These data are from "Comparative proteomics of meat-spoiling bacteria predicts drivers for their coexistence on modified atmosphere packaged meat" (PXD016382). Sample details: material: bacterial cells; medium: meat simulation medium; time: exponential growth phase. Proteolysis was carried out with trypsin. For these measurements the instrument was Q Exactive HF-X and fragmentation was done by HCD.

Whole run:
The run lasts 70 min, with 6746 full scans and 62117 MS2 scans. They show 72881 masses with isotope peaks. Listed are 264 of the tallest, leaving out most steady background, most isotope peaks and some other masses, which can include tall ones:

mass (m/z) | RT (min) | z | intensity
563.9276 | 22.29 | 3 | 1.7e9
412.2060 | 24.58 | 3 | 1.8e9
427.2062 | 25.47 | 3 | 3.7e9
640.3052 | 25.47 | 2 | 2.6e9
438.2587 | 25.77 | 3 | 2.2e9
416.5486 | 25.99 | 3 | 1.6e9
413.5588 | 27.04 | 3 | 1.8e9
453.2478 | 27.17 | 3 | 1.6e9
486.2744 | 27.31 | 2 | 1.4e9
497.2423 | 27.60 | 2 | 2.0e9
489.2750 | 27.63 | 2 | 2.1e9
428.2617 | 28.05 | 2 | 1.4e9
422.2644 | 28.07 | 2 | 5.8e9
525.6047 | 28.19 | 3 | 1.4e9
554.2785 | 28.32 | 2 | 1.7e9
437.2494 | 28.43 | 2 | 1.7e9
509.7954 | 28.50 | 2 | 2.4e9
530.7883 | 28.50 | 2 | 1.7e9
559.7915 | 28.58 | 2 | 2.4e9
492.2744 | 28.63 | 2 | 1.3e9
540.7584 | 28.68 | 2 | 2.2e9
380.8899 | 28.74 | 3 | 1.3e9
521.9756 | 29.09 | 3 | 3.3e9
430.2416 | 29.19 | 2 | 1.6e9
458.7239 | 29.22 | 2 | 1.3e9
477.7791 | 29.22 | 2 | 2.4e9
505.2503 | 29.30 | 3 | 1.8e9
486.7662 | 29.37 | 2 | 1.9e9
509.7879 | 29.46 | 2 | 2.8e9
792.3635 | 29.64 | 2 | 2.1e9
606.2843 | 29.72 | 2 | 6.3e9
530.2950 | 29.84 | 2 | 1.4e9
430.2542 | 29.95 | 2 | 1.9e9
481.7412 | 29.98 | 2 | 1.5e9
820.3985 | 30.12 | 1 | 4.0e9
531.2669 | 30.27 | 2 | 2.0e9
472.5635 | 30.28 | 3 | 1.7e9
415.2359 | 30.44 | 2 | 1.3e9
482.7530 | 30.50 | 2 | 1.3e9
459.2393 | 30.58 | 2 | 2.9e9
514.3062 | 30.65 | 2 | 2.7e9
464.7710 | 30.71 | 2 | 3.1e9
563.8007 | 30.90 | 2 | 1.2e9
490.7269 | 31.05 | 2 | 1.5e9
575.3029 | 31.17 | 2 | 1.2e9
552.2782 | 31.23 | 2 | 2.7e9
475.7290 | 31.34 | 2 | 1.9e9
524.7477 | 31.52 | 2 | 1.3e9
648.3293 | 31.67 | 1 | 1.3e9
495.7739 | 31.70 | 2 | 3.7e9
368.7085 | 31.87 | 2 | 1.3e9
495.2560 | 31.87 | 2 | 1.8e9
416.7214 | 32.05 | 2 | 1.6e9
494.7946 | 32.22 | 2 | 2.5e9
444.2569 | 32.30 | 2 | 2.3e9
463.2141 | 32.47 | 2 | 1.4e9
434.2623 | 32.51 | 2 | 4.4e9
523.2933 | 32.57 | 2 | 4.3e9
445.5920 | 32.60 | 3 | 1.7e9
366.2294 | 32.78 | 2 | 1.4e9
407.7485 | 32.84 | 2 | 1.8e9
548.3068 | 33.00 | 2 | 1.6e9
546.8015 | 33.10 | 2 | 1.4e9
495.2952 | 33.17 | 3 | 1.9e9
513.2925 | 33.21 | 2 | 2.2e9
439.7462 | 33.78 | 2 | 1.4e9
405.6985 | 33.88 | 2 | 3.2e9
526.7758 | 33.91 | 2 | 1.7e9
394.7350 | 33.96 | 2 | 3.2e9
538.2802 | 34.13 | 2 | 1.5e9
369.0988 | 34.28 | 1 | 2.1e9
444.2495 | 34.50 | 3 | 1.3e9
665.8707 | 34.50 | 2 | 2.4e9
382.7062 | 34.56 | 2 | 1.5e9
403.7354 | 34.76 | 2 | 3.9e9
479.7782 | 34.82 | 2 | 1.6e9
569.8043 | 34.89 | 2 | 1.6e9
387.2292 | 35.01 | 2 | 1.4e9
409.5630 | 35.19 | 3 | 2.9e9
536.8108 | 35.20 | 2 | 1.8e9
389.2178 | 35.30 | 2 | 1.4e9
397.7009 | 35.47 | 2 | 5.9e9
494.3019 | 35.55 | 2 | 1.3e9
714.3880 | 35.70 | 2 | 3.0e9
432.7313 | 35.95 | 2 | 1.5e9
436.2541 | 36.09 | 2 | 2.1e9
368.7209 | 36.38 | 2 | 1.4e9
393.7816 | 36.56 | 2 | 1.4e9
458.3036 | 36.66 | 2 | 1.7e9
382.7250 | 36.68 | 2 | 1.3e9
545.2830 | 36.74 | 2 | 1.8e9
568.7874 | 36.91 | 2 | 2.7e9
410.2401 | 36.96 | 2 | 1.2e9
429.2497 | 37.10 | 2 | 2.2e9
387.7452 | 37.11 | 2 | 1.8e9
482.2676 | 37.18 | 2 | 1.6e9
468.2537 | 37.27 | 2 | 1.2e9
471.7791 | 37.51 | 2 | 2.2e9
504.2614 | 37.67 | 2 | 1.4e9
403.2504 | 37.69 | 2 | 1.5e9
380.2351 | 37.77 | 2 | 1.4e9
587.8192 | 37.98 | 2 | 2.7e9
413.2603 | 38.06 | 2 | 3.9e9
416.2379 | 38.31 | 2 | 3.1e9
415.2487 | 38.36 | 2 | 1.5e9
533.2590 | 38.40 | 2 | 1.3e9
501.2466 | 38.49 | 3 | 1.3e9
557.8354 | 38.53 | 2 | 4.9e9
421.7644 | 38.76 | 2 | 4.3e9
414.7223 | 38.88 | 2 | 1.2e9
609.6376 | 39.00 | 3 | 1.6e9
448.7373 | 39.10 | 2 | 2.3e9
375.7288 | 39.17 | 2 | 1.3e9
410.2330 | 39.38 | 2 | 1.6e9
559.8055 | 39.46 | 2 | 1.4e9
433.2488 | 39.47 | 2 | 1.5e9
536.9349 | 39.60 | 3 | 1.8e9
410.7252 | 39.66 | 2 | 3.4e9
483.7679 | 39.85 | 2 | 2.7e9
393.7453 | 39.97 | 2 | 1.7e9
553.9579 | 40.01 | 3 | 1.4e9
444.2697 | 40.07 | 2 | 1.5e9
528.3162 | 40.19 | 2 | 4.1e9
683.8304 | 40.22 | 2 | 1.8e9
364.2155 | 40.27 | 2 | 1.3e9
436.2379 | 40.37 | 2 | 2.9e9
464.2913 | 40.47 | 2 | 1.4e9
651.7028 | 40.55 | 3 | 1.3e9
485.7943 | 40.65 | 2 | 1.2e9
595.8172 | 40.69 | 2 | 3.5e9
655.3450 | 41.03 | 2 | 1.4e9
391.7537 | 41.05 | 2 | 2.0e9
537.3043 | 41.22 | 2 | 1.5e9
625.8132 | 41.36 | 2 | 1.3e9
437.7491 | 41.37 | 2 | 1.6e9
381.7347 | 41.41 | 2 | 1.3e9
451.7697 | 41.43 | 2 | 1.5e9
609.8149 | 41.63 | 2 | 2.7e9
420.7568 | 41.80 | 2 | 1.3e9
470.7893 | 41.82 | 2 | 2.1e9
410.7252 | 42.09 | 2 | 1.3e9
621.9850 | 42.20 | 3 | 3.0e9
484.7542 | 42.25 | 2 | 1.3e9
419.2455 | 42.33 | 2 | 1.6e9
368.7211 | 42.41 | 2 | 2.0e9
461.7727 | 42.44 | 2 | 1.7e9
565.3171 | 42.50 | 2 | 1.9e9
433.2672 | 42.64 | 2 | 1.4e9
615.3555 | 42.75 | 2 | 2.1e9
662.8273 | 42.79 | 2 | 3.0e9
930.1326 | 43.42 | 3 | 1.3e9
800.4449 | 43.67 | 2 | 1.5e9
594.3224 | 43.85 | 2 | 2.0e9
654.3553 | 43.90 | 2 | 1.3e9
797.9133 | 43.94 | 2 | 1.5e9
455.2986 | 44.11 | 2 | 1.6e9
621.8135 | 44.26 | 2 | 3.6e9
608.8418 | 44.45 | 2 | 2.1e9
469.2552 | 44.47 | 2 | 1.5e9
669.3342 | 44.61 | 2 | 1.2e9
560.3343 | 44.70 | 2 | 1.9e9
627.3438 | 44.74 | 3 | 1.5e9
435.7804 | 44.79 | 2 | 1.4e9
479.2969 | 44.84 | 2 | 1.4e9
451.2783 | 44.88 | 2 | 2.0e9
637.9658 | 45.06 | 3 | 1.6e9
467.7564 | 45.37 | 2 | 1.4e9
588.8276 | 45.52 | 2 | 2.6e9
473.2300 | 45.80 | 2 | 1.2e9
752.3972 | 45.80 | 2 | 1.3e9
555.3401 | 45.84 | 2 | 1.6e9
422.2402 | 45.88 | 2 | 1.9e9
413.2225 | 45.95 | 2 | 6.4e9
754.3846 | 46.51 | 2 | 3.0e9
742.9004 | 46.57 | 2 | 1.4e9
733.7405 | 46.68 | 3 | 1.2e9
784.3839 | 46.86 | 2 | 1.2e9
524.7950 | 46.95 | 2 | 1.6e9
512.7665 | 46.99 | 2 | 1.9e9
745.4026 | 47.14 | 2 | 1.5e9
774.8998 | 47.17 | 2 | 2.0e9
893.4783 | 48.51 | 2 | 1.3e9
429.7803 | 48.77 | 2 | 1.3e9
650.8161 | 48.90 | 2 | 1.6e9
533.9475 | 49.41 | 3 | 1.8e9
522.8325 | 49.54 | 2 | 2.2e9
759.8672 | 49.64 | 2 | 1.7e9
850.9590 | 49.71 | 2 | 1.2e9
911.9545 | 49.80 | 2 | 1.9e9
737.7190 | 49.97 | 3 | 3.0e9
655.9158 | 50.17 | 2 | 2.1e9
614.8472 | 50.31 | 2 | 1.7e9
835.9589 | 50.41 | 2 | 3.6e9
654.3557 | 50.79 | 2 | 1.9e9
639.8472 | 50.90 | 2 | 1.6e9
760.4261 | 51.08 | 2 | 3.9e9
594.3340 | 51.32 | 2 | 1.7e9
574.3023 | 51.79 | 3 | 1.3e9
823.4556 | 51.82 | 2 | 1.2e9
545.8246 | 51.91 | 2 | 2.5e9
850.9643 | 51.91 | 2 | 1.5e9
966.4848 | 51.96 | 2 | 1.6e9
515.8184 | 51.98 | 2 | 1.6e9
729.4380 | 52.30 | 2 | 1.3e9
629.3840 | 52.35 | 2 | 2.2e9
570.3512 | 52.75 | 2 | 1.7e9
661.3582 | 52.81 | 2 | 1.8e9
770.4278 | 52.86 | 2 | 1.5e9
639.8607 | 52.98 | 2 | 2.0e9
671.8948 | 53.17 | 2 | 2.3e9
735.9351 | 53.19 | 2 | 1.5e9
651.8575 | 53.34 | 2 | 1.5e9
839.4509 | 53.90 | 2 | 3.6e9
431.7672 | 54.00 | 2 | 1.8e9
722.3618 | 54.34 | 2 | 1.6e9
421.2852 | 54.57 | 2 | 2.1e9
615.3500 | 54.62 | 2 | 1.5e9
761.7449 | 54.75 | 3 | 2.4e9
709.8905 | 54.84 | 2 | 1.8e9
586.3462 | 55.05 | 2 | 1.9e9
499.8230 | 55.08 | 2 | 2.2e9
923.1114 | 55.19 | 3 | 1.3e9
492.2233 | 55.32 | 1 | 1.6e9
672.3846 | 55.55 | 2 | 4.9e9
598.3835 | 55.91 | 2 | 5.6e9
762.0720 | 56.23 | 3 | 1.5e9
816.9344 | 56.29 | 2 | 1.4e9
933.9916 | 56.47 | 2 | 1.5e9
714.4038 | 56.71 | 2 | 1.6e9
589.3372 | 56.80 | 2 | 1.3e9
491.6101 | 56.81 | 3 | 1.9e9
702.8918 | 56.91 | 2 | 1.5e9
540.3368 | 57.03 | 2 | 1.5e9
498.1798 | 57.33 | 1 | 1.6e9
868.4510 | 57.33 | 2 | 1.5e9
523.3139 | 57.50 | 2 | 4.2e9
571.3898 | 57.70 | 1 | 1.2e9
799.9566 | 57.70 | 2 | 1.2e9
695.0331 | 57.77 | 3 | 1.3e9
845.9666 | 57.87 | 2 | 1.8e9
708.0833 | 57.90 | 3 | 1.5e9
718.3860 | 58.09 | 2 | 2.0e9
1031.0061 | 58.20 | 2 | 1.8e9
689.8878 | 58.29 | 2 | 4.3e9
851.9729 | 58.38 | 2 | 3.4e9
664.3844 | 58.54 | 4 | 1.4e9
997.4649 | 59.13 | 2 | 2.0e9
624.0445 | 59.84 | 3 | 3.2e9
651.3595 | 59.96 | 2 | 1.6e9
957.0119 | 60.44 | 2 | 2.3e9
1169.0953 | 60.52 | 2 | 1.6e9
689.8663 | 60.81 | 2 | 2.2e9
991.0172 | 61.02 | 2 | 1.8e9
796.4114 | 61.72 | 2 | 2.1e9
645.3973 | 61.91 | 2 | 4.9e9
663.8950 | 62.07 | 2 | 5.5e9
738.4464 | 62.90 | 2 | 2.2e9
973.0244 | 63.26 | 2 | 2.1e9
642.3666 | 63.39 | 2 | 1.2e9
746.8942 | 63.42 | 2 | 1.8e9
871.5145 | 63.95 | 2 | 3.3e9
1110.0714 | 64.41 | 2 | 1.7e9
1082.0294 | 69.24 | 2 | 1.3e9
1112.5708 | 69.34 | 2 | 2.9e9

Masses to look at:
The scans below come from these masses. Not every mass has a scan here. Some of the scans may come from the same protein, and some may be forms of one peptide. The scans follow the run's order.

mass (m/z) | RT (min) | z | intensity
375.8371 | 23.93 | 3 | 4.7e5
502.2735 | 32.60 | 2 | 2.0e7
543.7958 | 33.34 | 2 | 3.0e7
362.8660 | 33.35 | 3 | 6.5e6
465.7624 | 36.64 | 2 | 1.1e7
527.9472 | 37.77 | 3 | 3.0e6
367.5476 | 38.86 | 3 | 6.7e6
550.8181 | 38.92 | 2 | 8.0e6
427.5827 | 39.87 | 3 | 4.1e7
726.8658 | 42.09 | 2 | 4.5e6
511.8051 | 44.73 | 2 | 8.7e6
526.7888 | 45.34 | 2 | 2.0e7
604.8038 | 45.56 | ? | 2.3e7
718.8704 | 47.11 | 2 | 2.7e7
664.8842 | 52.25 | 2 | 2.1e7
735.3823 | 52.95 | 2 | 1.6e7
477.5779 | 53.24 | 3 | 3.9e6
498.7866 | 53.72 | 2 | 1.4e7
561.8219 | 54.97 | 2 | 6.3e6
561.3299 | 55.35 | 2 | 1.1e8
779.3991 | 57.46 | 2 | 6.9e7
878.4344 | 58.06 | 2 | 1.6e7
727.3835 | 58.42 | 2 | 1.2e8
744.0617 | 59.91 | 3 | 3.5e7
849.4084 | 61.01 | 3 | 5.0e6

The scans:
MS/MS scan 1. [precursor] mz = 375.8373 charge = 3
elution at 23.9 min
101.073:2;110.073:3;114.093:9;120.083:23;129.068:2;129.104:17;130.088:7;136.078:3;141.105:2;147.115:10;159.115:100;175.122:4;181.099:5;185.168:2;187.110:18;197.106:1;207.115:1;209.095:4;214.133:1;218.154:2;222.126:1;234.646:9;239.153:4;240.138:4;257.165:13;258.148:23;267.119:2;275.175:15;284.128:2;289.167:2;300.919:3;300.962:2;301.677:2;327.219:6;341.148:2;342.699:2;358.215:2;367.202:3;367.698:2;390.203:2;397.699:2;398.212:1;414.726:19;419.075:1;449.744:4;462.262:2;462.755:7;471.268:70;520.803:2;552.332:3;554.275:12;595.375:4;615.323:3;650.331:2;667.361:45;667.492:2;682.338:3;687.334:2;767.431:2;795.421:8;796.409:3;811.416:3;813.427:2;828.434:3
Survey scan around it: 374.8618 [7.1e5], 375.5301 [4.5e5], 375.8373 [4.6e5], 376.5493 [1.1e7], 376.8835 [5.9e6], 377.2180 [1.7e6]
Peptide call: none found

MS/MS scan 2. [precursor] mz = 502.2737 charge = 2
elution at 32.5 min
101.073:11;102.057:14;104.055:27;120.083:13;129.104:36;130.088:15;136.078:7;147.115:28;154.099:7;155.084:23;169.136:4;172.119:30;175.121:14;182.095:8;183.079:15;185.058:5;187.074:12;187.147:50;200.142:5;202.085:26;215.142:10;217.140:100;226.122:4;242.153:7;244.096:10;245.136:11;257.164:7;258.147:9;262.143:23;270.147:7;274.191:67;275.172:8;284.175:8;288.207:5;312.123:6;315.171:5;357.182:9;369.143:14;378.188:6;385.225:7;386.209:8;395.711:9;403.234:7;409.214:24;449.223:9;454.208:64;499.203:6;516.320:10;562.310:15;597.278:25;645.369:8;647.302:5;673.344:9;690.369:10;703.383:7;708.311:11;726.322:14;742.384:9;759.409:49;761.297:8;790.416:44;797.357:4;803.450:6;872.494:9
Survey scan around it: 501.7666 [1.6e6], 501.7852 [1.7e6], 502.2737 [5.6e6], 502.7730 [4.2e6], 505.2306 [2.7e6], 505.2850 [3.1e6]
Peptide call: MINELQQK 0.99
Source protein: N-acetyltransferase (CKN69_10525, A0A2R8A148)
Peaks accounted for: 101.073 is imm. Q; 102.057 is imm. E; 104.055 is imm. M; 129.104 is y1-18; 130.088 is y1-17; 147.115 is y1; 217.140 is a2; 245.136 is b2; 257.164 is y2-18; 258.147 is y2-17; 275.172 is y2; 357.182 is int. INE; 385.225 is y3-18; 386.209 is y3-17; 403.234 is y3; 516.320 is y4; 645.369 is y5; 742.384 is y6-17; 759.409 is y6; 872.494 is y7

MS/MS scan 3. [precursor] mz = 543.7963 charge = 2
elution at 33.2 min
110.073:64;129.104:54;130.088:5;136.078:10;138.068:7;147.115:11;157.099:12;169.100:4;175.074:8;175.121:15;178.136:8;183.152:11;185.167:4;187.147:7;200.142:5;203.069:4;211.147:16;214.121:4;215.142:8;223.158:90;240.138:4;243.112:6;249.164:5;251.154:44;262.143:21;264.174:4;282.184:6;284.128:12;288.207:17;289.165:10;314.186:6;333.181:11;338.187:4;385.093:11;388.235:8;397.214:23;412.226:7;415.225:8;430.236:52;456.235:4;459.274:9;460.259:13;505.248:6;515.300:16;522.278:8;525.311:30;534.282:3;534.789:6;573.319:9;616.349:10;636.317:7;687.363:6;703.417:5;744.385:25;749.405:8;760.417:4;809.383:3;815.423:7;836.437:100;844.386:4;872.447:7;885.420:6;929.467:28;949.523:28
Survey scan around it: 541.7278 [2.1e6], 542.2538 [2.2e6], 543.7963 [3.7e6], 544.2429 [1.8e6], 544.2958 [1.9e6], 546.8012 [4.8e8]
Peptide call: HISINPSYR 0.99
Source protein: N-acetyltransferase (CKN69_10525, A0A2R8A148)
Peaks accounted for: 110.073 is imm. H; 136.078 is imm. Y; 175.121 is y1; 223.158 is a2; 251.154 is b2; 338.187 is b3; 412.226 is int. SINP; 505.248 is y4-17; 522.278 is y4; 534.789 is parent-18(2+); 636.317 is y5; 749.405 is b7; 836.437 is y7; 949.523 is y8

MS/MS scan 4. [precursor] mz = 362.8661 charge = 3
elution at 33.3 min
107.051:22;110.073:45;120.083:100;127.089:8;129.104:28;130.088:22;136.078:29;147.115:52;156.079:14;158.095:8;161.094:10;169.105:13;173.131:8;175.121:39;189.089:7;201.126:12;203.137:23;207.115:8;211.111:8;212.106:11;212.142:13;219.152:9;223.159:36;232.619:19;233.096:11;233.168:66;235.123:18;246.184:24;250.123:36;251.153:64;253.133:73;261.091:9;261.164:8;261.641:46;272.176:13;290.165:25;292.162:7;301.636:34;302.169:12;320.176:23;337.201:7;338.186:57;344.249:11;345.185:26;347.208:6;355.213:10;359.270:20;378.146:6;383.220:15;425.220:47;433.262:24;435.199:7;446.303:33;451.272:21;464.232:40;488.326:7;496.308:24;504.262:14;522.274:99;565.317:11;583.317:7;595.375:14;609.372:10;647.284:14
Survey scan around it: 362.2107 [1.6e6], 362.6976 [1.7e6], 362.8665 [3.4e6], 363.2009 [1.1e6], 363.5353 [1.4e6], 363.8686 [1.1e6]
Same neutral mass as scan 3, in a different charge state and at about the same time. The peaks in common include that scan's b2, b3, y1 and y4.
Peptide call: HISINPSYR 0.99
Source protein: N-acetyltransferase (CKN69_10525, A0A2R8A148)
Peaks accounted for: 110.073 is imm. H; 136.078 is imm. Y; 158.095 is y1-17; 175.121 is y1; 223.159 is a2; 251.153 is b2; 261.641 is y4(2+); 320.176 is b3-18; 338.186 is b3; 425.220 is y3; 433.262 is b4-18; 451.272 is b4; 504.262 is y4-18; 522.274 is y4; 565.317 is b5

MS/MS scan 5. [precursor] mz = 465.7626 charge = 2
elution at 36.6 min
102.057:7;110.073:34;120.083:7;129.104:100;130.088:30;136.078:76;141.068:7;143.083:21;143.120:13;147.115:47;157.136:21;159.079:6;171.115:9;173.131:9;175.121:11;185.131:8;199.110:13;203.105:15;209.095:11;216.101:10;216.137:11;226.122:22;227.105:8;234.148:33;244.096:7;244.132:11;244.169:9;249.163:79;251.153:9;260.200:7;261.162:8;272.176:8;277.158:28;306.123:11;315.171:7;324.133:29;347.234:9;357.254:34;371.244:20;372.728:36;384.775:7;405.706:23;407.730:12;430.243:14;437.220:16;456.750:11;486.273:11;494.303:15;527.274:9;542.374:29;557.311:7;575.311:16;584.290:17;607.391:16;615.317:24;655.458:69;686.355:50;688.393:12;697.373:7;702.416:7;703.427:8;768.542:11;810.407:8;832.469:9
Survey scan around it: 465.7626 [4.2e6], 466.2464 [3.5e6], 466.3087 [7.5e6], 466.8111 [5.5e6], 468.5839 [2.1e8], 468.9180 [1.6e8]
Peptide call: ADHLFLSK 0.98
Source protein: GNAT family N-acetyltransferase (CKN69_04700, A0A7Z8G5W2)
Peaks accounted for: 110.073 is imm. H; 120.083 is imm. F; 129.104 is y1-18; 130.088 is y1-17; 147.115 is y1; 159.079 is a2; 216.137 is y2-18; 234.148 is y2; 306.123 is b3-18; 324.133 is b3; 347.234 is y3; 372.728 is y6(2+); 430.243 is y7(2+); 437.220 is b4; 494.303 is y4; 584.290 is b5; 607.391 is y5; 697.373 is b6
Apparently also in the isolation window: YLIGKPLK, 2+, precursor 466.31. Ions: 260.200 is y2; 277.158 is b2; 357.254 is y3; 542.374 is y5; 655.458 is y6; 768.542 is y7

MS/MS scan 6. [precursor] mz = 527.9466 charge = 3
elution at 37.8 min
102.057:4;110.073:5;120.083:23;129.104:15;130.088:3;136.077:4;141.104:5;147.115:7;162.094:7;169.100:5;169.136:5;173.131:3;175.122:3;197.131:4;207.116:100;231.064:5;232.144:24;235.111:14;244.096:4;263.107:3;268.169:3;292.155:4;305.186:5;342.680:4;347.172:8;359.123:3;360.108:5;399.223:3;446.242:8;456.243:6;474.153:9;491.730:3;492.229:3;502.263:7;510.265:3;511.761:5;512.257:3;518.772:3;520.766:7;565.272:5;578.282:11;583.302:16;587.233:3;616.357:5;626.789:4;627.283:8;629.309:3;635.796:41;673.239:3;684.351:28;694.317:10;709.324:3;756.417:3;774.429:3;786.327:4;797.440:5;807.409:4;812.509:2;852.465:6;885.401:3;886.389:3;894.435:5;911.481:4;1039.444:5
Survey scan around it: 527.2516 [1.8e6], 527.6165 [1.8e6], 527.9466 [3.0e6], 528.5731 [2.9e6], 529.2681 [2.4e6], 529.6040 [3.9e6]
Peptide call: KLIM[+15.9949]NASIEMEGTK via the M+1 peak 0.90
Source protein: VOC family protein (CKN69_03360, A0A7Z8CZS4)
Peaks accounted for: 102.057 is imm. E; 129.104 is y1-18; 130.088 is y1-17; 147.115 is y1; 169.136 is b3-18(2+); 305.186 is y3; 565.272 is y5; 616.357 is b5; 694.317 is y6; 756.417 is b7-18; 774.429 is b7; 807.409 is y7; 894.435 is y8

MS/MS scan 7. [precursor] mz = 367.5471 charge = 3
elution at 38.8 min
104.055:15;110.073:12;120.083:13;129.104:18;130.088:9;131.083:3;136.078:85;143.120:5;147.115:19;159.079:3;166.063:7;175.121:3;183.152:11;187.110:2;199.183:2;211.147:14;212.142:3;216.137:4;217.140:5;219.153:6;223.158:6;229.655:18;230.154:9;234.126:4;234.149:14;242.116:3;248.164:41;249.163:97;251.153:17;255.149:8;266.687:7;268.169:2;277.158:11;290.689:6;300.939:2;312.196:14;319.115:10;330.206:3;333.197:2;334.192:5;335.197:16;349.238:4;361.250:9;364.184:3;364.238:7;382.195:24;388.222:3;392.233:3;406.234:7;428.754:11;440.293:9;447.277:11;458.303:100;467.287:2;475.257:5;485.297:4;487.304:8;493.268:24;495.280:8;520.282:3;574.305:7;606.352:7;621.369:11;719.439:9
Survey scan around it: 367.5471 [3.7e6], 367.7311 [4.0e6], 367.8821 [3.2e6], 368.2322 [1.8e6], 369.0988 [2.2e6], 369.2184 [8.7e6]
Peptide call: MIHLISATSK 0.99
Source protein: GNAT family N-acetyltransferase (CKN69_04700, A0A7Z8G5W2)
Peaks accounted for: 104.055 is imm. M; 110.073 is imm. H; 129.104 is y1-18; 130.088 is y1-17; 147.115 is y1; 216.137 is y2-18; 217.140 is a2; 234.149 is y2; 335.197 is y3; 364.184 is b3-18; 364.238 is int. IHL; 382.195 is b3; 388.222 is y4-18; 406.234 is y4; 428.754 is y8(2+); 467.287 is a4; 475.257 is y5-18; 485.297 is y9(2+); 493.268 is y5; 495.280 is b4; 606.352 is y6; 719.439 is y7

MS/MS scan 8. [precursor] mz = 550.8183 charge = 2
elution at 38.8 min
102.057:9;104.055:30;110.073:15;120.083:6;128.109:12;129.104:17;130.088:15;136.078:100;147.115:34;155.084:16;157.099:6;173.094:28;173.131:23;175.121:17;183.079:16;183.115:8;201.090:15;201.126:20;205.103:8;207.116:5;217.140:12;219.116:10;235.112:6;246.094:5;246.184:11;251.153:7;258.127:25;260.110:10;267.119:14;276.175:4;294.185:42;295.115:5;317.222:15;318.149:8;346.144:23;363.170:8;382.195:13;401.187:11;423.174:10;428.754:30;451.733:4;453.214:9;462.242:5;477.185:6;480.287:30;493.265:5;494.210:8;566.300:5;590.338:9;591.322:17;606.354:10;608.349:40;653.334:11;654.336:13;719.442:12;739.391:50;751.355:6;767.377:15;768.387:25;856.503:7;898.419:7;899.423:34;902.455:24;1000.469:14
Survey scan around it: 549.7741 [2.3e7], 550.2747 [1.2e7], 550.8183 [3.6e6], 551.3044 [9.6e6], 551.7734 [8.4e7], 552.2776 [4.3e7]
Same neutral mass as scan 7, in a different charge state and at about the same time. The peaks in common include that scan's b3, y1, y5, y6, y7 and y8(2+).
Peptide call: MIHLISATSK 0.99
Source protein: GNAT family N-acetyltransferase (CKN69_04700, A0A7Z8G5W2)
Peaks accounted for: 104.055 is imm. M; 110.073 is imm. H; 129.104 is y1-18; 130.088 is y1-17; 147.115 is y1; 217.140 is a2; 382.195 is b3; 428.754 is y8(2+); 493.265 is y5; 606.354 is y6; 719.442 is y7; 856.503 is y8
Apparently also in the isolation window: EAYMQYAVK, 2+, precursor 551.77. Ions: 201.090 is b2; 246.184 is y2; 317.222 is y3; 480.287 is y4; 608.349 is y5; 739.391 is y6; 902.455 is y7

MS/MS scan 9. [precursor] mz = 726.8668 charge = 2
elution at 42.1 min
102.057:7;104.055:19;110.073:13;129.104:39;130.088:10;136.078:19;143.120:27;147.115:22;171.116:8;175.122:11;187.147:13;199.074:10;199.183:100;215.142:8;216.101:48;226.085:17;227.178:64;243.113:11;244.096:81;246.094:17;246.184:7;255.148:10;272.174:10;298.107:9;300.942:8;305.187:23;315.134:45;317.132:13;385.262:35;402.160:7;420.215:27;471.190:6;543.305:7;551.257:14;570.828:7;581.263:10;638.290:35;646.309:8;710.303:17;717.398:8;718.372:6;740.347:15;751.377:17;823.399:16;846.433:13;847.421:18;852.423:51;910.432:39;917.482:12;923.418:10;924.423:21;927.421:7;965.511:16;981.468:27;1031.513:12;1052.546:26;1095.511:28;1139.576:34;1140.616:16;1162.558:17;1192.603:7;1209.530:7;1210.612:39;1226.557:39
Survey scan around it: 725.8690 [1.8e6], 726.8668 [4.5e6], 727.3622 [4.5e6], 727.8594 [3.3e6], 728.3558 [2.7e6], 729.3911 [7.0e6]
Peptide call: LIMNASIEM[+15.9949]EGTK 0.99
Source protein: VOC family protein (CKN69_03360, A0A7Z8CZS4)
Peaks accounted for: 102.057 is imm. E; 104.055 is imm. M; 129.104 is y1-18; 130.088 is y1-17; 147.115 is y1; 199.183 is a2; 227.178 is b2; 305.187 is y3; 317.132 is int. MNA; 543.305 is b5; 581.263 is y5; 646.309 is y6-64; 823.399 is y7; 846.433 is y8-64; 910.432 is y8; 981.468 is y9; 1031.513 is y10-64; 1095.511 is y10; 1162.558 is y11-64; 1209.530 is y11-17; 1226.557 is y11

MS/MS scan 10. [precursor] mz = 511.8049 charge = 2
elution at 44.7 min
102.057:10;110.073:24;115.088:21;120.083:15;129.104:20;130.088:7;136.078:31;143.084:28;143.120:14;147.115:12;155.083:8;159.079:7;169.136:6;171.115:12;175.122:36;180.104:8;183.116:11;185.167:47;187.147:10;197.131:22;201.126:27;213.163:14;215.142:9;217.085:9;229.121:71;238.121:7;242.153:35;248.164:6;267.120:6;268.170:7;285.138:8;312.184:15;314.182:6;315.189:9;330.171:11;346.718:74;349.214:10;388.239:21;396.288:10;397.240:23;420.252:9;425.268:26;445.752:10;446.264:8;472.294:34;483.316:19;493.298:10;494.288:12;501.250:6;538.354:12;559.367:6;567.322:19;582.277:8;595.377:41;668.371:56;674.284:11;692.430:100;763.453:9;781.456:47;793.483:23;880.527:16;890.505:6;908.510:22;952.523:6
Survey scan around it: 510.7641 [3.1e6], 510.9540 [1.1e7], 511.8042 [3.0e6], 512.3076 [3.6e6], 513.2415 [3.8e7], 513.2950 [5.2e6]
Peptide call: AAVLTFATTK 0.99
Source protein: Membrane protein insertase YidC (yidC, A0A7Z8CZP7)
Peaks accounted for: 115.088 is a2; 120.083 is imm. F; 129.104 is y1-18; 130.088 is y1-17; 143.084 is b2; 147.115 is y1; 242.153 is b3; 248.164 is y2; 349.214 is y3; 420.252 is y4; 567.322 is y5; 668.371 is y6; 763.453 is y7-18; 781.456 is y7; 880.527 is y8

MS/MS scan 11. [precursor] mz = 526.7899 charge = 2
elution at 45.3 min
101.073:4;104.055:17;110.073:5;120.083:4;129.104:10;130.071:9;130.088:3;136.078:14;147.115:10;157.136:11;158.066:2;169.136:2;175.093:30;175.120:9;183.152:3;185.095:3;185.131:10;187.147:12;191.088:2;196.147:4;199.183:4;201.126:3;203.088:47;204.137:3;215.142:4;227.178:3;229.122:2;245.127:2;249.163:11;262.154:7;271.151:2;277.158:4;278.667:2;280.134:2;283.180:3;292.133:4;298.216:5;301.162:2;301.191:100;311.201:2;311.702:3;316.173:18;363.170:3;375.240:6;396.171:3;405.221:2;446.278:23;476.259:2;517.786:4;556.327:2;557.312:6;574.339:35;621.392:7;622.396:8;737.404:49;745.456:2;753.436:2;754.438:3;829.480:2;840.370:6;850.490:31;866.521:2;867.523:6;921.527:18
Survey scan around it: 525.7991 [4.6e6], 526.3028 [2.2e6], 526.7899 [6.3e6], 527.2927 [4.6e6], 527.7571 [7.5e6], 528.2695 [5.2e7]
Peptide call: MALYQAISR 0.99
Source protein: Membrane protein insertase YidC (yidC, A0A7Z8CZP7)
Peaks accounted for: 101.073 is imm. Q; 104.055 is imm. M; 136.078 is imm. Y; 157.136 is int. AL-28; 175.093 is a2; 175.120 is y1; 185.131 is int. AL; 201.126 is int. IS; 203.088 is b2; 245.127 is y2-17; 249.163 is int. LY-28; 262.154 is y2; 277.158 is int. LY; 278.667 is y5-18(2+); 292.133 is int. YQ; 316.173 is b3; 363.170 is int. YQA; 375.240 is y3; 405.221 is int. LYQ; 446.278 is y4; 476.259 is int. ALYQ; 517.786 is parent-18(2+); 556.327 is y5-18; 557.312 is y5-17; 574.339 is y5; 737.404 is y6; 850.490 is y7; 921.527 is y8

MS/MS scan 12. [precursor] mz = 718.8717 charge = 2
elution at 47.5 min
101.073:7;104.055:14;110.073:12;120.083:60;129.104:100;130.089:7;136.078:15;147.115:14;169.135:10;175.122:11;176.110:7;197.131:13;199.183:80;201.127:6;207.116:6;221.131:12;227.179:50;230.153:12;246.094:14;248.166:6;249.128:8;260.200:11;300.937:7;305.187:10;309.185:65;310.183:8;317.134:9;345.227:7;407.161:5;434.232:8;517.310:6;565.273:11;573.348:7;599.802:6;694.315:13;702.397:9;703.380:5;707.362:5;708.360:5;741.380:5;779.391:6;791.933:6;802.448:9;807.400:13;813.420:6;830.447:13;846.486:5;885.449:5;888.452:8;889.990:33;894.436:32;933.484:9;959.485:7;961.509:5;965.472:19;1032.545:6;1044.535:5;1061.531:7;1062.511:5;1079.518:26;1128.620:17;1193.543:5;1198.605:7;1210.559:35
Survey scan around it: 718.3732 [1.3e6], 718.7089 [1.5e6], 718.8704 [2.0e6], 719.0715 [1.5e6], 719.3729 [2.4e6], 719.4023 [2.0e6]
Compared with scan 9, this peptide measures about 15.99 Da lighter. The peaks in common include that scan's b2, y1 and y3. Moved by the same mass: scan 9's y5 to 565.273, y7 to 807.400, y8 to 894.436, y9 to 965.472, y10 to 1079.518.
Peptide call: LIMNASIEMEGTK 0.99
Source protein: VOC family protein (CKN69_03360, A0A7Z8CZS4)
Peaks accounted for: 104.055 is imm. M; 129.104 is y1-18; 130.089 is y1-17; 147.115 is y1; 199.183 is a2; 227.179 is b2; 230.153 is y2-18; 248.166 is y2; 305.187 is y3; 317.134 is int. MNA; 434.232 is y4; 565.273 is y5; 694.315 is y6; 807.400 is y7; 894.436 is y8; 965.472 is y9; 1079.518 is y10; 1193.543 is y11-17; 1210.559 is y11
Apparently also in the isolation window: YDQAAFFQQYR, 2+, precursor 718.84. Ions: 175.122 is y1; 407.161 is b3; 741.380 is y5; 888.452 is y6; 959.485 is y7

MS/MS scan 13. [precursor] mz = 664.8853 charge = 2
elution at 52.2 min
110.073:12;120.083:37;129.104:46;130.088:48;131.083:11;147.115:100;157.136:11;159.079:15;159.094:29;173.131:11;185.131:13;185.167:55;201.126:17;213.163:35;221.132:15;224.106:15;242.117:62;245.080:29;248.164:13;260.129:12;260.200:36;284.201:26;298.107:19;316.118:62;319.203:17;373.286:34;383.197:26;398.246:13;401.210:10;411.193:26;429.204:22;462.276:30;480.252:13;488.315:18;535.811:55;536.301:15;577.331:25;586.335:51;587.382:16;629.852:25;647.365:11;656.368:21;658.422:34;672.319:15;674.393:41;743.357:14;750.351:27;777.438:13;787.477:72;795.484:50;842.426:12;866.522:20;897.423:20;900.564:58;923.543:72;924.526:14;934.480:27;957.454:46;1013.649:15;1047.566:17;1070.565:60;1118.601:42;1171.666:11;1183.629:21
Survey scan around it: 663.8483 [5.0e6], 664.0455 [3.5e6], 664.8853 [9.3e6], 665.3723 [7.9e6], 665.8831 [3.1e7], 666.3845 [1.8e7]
Peptide call: EDALLLNQLATK 0.99
Source protein: GNAT family N-acetyltransferase (CKN69_04700, A0A7Z8G5W2)
Peaks accounted for: 129.104 is y1-18; 130.088 is y1-17; 147.115 is y1; 245.080 is b2; 248.164 is y2; 298.107 is b3-18; 316.118 is b3; 319.203 is y3; 401.210 is a4; 411.193 is b4-18; 429.204 is b4; 656.368 is parent-17(2+); 674.393 is y6; 787.477 is y7; 900.564 is y8; 1013.649 is y9

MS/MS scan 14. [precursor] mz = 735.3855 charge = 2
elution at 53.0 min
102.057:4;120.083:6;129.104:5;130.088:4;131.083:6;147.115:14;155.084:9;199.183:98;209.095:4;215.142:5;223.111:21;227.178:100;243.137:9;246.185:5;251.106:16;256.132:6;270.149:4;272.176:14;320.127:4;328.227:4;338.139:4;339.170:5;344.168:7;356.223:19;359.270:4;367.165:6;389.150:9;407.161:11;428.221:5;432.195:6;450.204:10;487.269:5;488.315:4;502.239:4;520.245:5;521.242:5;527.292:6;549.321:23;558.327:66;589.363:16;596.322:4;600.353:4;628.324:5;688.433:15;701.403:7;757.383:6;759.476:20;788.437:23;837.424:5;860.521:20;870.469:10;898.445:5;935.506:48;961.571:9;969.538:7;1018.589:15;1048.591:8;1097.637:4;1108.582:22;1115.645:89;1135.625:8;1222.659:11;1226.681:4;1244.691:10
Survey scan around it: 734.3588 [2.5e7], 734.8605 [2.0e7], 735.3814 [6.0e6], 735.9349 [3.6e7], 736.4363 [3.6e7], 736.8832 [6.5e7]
Peptide call: ITM[+15.9949]PLTETFWSK 0.90
Source protein: VOC family protein (CKN69_03360, A0A7Z8CZS4)
Peaks accounted for: 120.083 is imm. F; 130.088 is y1-17; 147.115 is y1; 215.142 is b2; 344.168 is b3-18; 898.445 is y7; 1108.582 is y9

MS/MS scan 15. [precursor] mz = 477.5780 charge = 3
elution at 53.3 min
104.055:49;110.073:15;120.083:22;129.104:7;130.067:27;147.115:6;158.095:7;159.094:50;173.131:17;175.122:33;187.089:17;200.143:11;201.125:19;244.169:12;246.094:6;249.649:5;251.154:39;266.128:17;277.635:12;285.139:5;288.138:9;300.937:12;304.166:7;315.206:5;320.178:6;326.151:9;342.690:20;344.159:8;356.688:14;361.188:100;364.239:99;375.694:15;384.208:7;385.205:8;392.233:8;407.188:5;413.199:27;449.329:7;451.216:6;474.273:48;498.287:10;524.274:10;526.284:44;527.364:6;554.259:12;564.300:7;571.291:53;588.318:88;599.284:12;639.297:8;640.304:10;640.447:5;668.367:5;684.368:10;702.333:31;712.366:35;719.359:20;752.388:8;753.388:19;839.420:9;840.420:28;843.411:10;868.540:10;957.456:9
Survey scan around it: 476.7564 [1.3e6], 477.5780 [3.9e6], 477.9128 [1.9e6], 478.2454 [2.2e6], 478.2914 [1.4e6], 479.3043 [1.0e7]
Peptide call: AGHFLWMNLGER 0.99
Source protein: Membrane protein insertase YidC (yidC, A0A7Z8CZP7)
Peaks accounted for: 104.055 is imm. M; 110.073 is imm. H; 120.083 is imm. F; 158.095 is y1-17; 159.094 is imm. W; 175.122 is y1; 246.094 is int. MN; 266.128 is b3; 285.139 is int. HF; 304.166 is y2; 344.159 is y3-17; 356.688 is b6(2+); 361.188 is y3; 385.205 is a4; 413.199 is b4; 474.273 is y4; 498.287 is a5; 526.284 is b5; 571.291 is y5-17; 588.318 is y5; 684.368 is a6; 702.333 is y6-17; 712.366 is b6; 719.359 is y6; 843.411 is b7; 957.456 is b8
Apparently also in the isolation window: ISLDFAMR, 2+, precursor 476.76. Ions: 201.125 is b2; 524.274 is y4; 639.297 is y5; 752.388 is y6; 839.420 is y7

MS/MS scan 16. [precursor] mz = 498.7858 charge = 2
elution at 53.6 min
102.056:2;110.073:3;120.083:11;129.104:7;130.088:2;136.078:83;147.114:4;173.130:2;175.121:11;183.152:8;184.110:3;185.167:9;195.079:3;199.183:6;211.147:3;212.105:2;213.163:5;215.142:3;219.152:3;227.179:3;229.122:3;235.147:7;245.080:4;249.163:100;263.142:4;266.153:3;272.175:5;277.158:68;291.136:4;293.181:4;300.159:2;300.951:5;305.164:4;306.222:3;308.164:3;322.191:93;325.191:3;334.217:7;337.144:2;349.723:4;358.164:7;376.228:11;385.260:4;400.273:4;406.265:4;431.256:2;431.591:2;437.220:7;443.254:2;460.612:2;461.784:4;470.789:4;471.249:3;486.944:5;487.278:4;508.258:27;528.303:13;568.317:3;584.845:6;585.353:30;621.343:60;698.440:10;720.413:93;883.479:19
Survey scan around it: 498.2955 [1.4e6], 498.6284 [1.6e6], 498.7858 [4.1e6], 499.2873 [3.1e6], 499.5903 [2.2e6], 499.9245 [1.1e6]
Peptide call: LYVLADFR 0.99
Source protein: GNAT family N-acetyltransferase (CKN69_04700, A0A7Z8G5W2)
Peaks accounted for: 120.083 is imm. F; 136.078 is imm. Y; 175.121 is y1; 185.167 is int. VL-28; 213.163 is int. VL; 235.147 is int. YV-28; 249.163 is a2; 263.142 is int. YV; 277.158 is b2; 300.159 is int. LAD; 305.164 is y2-17; 322.191 is y2; 376.228 is b3; 437.220 is y3; 508.258 is y4; 621.343 is y5; 720.413 is y6; 883.479 is y7
Apparently also in the isolation window: NPILDELIGQKPR, 3+, precursor 498.30. Ions: 212.105 is b2; 272.175 is y2; 325.191 is b3; 400.273 is y3; 585.353 is y5; 698.440 is y6

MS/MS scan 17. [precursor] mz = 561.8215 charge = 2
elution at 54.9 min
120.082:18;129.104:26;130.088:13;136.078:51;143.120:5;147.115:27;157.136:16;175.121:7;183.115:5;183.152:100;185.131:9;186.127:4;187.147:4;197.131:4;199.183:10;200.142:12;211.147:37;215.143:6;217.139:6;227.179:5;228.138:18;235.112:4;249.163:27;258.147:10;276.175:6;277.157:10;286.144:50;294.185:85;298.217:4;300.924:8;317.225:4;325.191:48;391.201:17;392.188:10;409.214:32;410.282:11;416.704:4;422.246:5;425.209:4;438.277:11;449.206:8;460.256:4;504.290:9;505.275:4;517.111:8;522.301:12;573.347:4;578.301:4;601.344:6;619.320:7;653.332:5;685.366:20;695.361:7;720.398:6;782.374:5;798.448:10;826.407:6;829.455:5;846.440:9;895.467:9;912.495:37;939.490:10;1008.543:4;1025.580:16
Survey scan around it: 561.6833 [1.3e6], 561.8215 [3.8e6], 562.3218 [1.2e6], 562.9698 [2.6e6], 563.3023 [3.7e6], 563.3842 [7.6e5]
Peptide call: PLNIYLN[+0.9840]FK 0.99
Source protein: VOC family protein (CKN69_03360, A0A7Z8CZS4)
Peaks accounted for: 120.082 is imm. F; 129.104 is y1-18; 130.088 is y1-17; 136.078 is imm. Y; 147.115 is y1; 183.152 is a2; 200.142 is int. LN-28; 211.147 is b2; 228.138 is int. LN; 276.175 is y2-18; 277.157 is y2-17; 294.185 is y2; 325.191 is b3; 391.201 is y3-18; 392.188 is y3-17; 409.214 is y3; 410.282 is a4; 438.277 is b4; 504.290 is y4-18; 505.275 is y4-17; 522.301 is y4; 573.347 is a5; 601.344 is b5; 685.366 is y5; 798.448 is y6; 829.455 is b7; 895.467 is y7-17; 912.495 is y7; 1025.580 is y8

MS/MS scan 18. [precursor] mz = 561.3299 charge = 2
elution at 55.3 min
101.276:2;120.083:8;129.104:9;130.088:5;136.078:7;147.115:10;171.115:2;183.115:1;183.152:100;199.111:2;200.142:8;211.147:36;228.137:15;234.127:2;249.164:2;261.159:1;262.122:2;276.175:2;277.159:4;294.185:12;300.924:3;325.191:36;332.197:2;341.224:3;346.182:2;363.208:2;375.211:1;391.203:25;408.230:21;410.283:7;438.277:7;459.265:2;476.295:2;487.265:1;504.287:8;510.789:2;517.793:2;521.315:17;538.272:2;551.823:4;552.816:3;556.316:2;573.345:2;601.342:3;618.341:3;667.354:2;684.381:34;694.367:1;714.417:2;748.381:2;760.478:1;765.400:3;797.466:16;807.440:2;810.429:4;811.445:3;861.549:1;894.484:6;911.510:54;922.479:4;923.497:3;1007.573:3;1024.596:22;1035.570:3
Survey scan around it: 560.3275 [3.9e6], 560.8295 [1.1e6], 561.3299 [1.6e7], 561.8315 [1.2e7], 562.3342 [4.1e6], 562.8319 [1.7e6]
Compared with scan 17, this peptide measures about 0.98 Da lighter. Recurring here: that scan's b2, b3, b4, b5, y1 and y2. Shifted by that mass: scan 17's y3 to 408.230, y4 to 521.315, y5 to 684.381, y6 to 797.466, y7 to 911.510.
Peptide call: PLNIYLNFK 0.99
Source protein: VOC family protein (CKN69_03360, A0A7Z8CZS4)
Peaks accounted for: 120.083 is imm. F; 129.104 is y1-18; 130.088 is y1-17; 136.078 is imm. Y; 147.115 is y1; 183.152 is a2; 200.142 is int. LN-28; 211.147 is b2; 228.137 is int. LN; 234.127 is int. NF-28; 261.159 is y4(2+); 262.122 is int. NF; 276.175 is y2-18; 277.159 is y2-17; 294.185 is y2; 325.191 is b3; 341.224 is int. LNI; 391.203 is y3-17; 408.230 is y3; 410.283 is a4; 438.277 is b4; 504.287 is y4-17; 521.315 is y4; 538.272 is int. YLNF; 552.816 is parent-17(2+); 573.345 is a5; 601.342 is b5; 667.354 is y5-17; 684.381 is y5; 797.466 is y6; 811.445 is b7-17; 894.484 is y7-17; 911.510 is y7; 1007.573 is y8-17; 1024.596 is y8

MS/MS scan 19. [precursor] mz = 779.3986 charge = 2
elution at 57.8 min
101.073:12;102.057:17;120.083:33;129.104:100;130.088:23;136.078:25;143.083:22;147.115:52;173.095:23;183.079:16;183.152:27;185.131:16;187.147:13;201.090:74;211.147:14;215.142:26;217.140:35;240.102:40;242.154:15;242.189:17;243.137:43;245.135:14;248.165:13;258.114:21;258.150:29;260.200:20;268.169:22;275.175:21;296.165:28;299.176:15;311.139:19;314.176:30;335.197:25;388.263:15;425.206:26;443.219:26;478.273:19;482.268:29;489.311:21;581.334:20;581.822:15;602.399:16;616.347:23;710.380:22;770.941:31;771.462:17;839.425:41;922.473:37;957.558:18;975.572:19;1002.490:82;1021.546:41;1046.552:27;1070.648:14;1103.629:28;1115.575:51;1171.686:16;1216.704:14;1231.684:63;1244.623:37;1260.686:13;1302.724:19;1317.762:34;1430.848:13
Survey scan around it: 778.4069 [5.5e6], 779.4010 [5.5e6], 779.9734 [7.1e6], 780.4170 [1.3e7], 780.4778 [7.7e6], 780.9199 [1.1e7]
Peptide call: EAIELYEEVFSTK 0.99
Source protein: VOC family protein (CKN69_03360, A0A7Z8CZS4)
Peaks accounted for: 102.057 is a1; 120.083 is imm. F; 129.104 is y1-18; 130.088 is y1-17; 136.078 is imm. Y; 147.115 is y1; 173.095 is a2; 183.079 is b2-18; 201.090 is b2; 248.165 is y2; 296.165 is b3-18; 314.176 is b3; 335.197 is y3; 425.206 is b4-18; 443.219 is b4; 482.268 is y4; 581.334 is y5; 710.380 is y6; 839.425 is y7; 1002.490 is y8; 1115.575 is y9; 1244.623 is y10
Apparently also in the isolation window: KLTIQEMILTLQK, 2+, precursor 779.98. Ions: 242.189 is b2; 275.175 is y2; 388.263 is y3; 489.311 is y4; 602.399 is y5; 957.558 is b8; 975.572 is y8; 1070.648 is b9; 1103.629 is y9; 1171.686 is b10; 1317.762 is y11; 1430.848 is y12

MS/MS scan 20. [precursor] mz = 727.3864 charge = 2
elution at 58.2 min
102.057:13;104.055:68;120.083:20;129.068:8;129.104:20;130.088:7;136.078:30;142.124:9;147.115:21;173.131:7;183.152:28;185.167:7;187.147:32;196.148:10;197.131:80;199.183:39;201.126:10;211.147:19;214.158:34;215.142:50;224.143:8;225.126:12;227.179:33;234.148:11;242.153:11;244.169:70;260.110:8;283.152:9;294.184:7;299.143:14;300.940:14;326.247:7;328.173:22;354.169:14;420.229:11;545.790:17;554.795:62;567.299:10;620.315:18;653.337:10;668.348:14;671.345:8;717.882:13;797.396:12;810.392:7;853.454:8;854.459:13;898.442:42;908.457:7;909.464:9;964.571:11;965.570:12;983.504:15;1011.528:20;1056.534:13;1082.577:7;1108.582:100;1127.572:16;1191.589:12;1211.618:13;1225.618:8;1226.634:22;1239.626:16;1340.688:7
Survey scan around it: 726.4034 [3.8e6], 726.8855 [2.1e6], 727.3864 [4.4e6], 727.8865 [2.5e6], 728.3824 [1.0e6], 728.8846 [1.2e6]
Relative to scan 14, this peptide measures about 16.00 Da lighter. Recurring here: scan 14's b2, y1, y7 and y9.
Peptide call: ITMPLTETFWSK 0.99
Source protein: VOC family protein (CKN69_03360, A0A7Z8CZS4)
Peaks accounted for: 102.057 is imm. E; 104.055 is imm. M; 120.083 is imm. F; 129.104 is y1-18; 130.088 is y1-17; 147.115 is y1; 183.152 is int. PL-28; 187.147 is a2; 197.131 is b2-18; 211.147 is int. PL; 215.142 is b2; 234.148 is y2; 328.173 is b3-18; 420.229 is y3; 545.790 is y9-18(2+); 554.795 is y9(2+); 567.299 is y4; 620.315 is y10(2+); 668.348 is y5; 797.396 is y6; 898.442 is y7; 1011.528 is y8; 1108.582 is y9; 1239.626 is y10

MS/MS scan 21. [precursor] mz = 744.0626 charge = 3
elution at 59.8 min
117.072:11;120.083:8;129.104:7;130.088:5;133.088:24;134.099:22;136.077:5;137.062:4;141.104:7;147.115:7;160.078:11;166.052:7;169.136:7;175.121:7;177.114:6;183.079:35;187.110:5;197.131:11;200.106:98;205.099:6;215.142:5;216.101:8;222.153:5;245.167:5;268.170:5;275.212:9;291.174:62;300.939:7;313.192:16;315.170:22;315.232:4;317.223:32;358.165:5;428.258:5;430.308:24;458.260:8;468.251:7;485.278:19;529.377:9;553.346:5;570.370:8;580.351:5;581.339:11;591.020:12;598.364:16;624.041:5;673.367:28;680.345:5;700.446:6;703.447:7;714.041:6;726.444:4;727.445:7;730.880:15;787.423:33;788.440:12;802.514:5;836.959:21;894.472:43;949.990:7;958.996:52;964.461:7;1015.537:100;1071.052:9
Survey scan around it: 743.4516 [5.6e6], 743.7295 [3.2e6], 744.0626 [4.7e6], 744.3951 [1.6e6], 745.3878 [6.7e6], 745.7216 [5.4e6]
Peptide call: unknown

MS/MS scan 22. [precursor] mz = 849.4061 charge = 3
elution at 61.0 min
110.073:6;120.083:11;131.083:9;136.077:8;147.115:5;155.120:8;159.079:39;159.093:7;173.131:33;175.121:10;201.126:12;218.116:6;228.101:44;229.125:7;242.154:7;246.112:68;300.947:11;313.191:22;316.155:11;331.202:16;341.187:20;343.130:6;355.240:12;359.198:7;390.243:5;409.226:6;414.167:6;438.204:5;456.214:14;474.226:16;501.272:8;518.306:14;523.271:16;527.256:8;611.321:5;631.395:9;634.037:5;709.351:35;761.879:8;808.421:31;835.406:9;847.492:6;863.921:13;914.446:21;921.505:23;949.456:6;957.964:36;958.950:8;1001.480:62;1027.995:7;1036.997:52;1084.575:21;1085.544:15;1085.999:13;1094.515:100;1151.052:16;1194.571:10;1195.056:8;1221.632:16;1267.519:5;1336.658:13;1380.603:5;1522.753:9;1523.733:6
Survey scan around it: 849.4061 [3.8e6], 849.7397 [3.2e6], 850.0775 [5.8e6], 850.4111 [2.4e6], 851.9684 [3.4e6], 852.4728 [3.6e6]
Peptide call: TGSIDASSTGFWDHYIVWNFSR 0.99
Source protein: Membrane protein insertase YidC (yidC, A0A7Z8CZP7)
Peaks accounted for: 110.073 is imm. H; 120.083 is imm. F; 131.083 is a2; 136.077 is imm. Y; 159.079 is b2; 159.093 is imm. W; 173.131 is int. SI-28; 175.121 is y1; 201.126 is int. SI; 218.116 is a3; 228.101 is b3-18; 246.112 is b3; 316.155 is int. SID; 331.202 is a4; 341.187 is b4-18; 359.198 is b4; 409.226 is y3; 456.214 is b5-18; 474.226 is b5; 523.271 is y4; 527.256 is b6-18; 611.321 is y9(2+); 709.351 is y5; 761.879 is y11(2+); 808.421 is y6; 835.406 is y12(2+); 863.921 is y13(2+); 914.446 is y14(2+); 921.505 is y7; 949.456 is y15-17(2+); 957.964 is y15(2+); 1001.480 is y16(2+); 1027.995 is y17-18(2+); 1036.997 is y17(2+); 1084.575 is y8; 1085.999 is y18-17(2+); 1094.515 is y18(2+); 1151.052 is y19(2+); 1194.571 is y20(2+); 1221.632 is y9; 1336.658 is y10; 1522.753 is y11

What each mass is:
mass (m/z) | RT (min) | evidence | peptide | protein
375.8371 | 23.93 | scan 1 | unassigned | -
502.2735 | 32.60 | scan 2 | MINELQQK | N-acetyltransferase (A0A2R8A148)
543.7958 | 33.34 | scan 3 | HISINPSYR | N-acetyltransferase (A0A2R8A148)
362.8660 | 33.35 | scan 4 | HISINPSYR | N-acetyltransferase (A0A2R8A148)
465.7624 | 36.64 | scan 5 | ADHLFLSK | GNAT family N-acetyltransferase (A0A7Z8G5W2)
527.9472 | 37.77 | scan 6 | KLIM[+15.9949]NASIEMEGTK via the M+1 peak | VOC family protein (A0A7Z8CZS4)
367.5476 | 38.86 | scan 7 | MIHLISATSK | GNAT family N-acetyltransferase (A0A7Z8G5W2)
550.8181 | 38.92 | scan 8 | MIHLISATSK | GNAT family N-acetyltransferase (A0A7Z8G5W2)
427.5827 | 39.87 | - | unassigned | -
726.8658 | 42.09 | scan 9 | LIMNASIEM[+15.9949]EGTK | VOC family protein (A0A7Z8CZS4)
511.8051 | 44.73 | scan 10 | AAVLTFATTK | yidC
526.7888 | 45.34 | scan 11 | MALYQAISR | yidC
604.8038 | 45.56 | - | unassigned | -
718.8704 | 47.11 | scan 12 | LIMNASIEMEGTK | VOC family protein (A0A7Z8CZS4)
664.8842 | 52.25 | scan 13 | EDALLLNQLATK | GNAT family N-acetyltransferase (A0A7Z8G5W2)
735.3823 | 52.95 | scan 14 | ITM[+15.9949]PLTETFWSK | VOC family protein (A0A7Z8CZS4)
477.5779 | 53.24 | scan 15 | AGHFLWMNLGER | yidC
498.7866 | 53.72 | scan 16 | LYVLADFR | GNAT family N-acetyltransferase (A0A7Z8G5W2)
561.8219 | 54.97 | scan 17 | PLNIYLN[+0.9840]FK | VOC family protein (A0A7Z8CZS4)
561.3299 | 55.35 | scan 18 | PLNIYLNFK | VOC family protein (A0A7Z8CZS4)
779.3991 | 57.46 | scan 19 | EAIELYEEVFSTK | VOC family protein (A0A7Z8CZS4)
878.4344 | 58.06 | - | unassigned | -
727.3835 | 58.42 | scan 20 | ITMPLTETFWSK | VOC family protein (A0A7Z8CZS4)
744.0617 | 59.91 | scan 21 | unassigned | -
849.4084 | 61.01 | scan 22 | TGSIDASSTGFWDHYIVWNFSR | yidC

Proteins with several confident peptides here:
- Scans 2, 3 and 4: 2 peptides of N-acetyltransferase (CKN69_10525, A0A2R8A148). These scans cover residues 72-80 and 88-95 of its 120 residues.
- Scans 5, 7, 8, 13 and 16: 4 peptides of GNAT family N-acetyltransferase (CKN69_04700, A0A7Z8G5W2). These scans cover residues 1-22 and 84-99 of its 169 residues.
- Scans 6, 9, 12, 14, 17, 18, 19 and 20: 5 peptides of VOC family protein (CKN69_03360, A0A7Z8CZS4). These scans cover residues 2-10, 15-27, 51-64 and 107-118 of its 136 residues.
- Scans 10, 11, 15 and 22: 4 peptides of Membrane protein insertase YidC (yidC, A0A7Z8CZP7). These scans cover residues 26-47, 144-152, 158-169 and 179-188 of its 279 residues.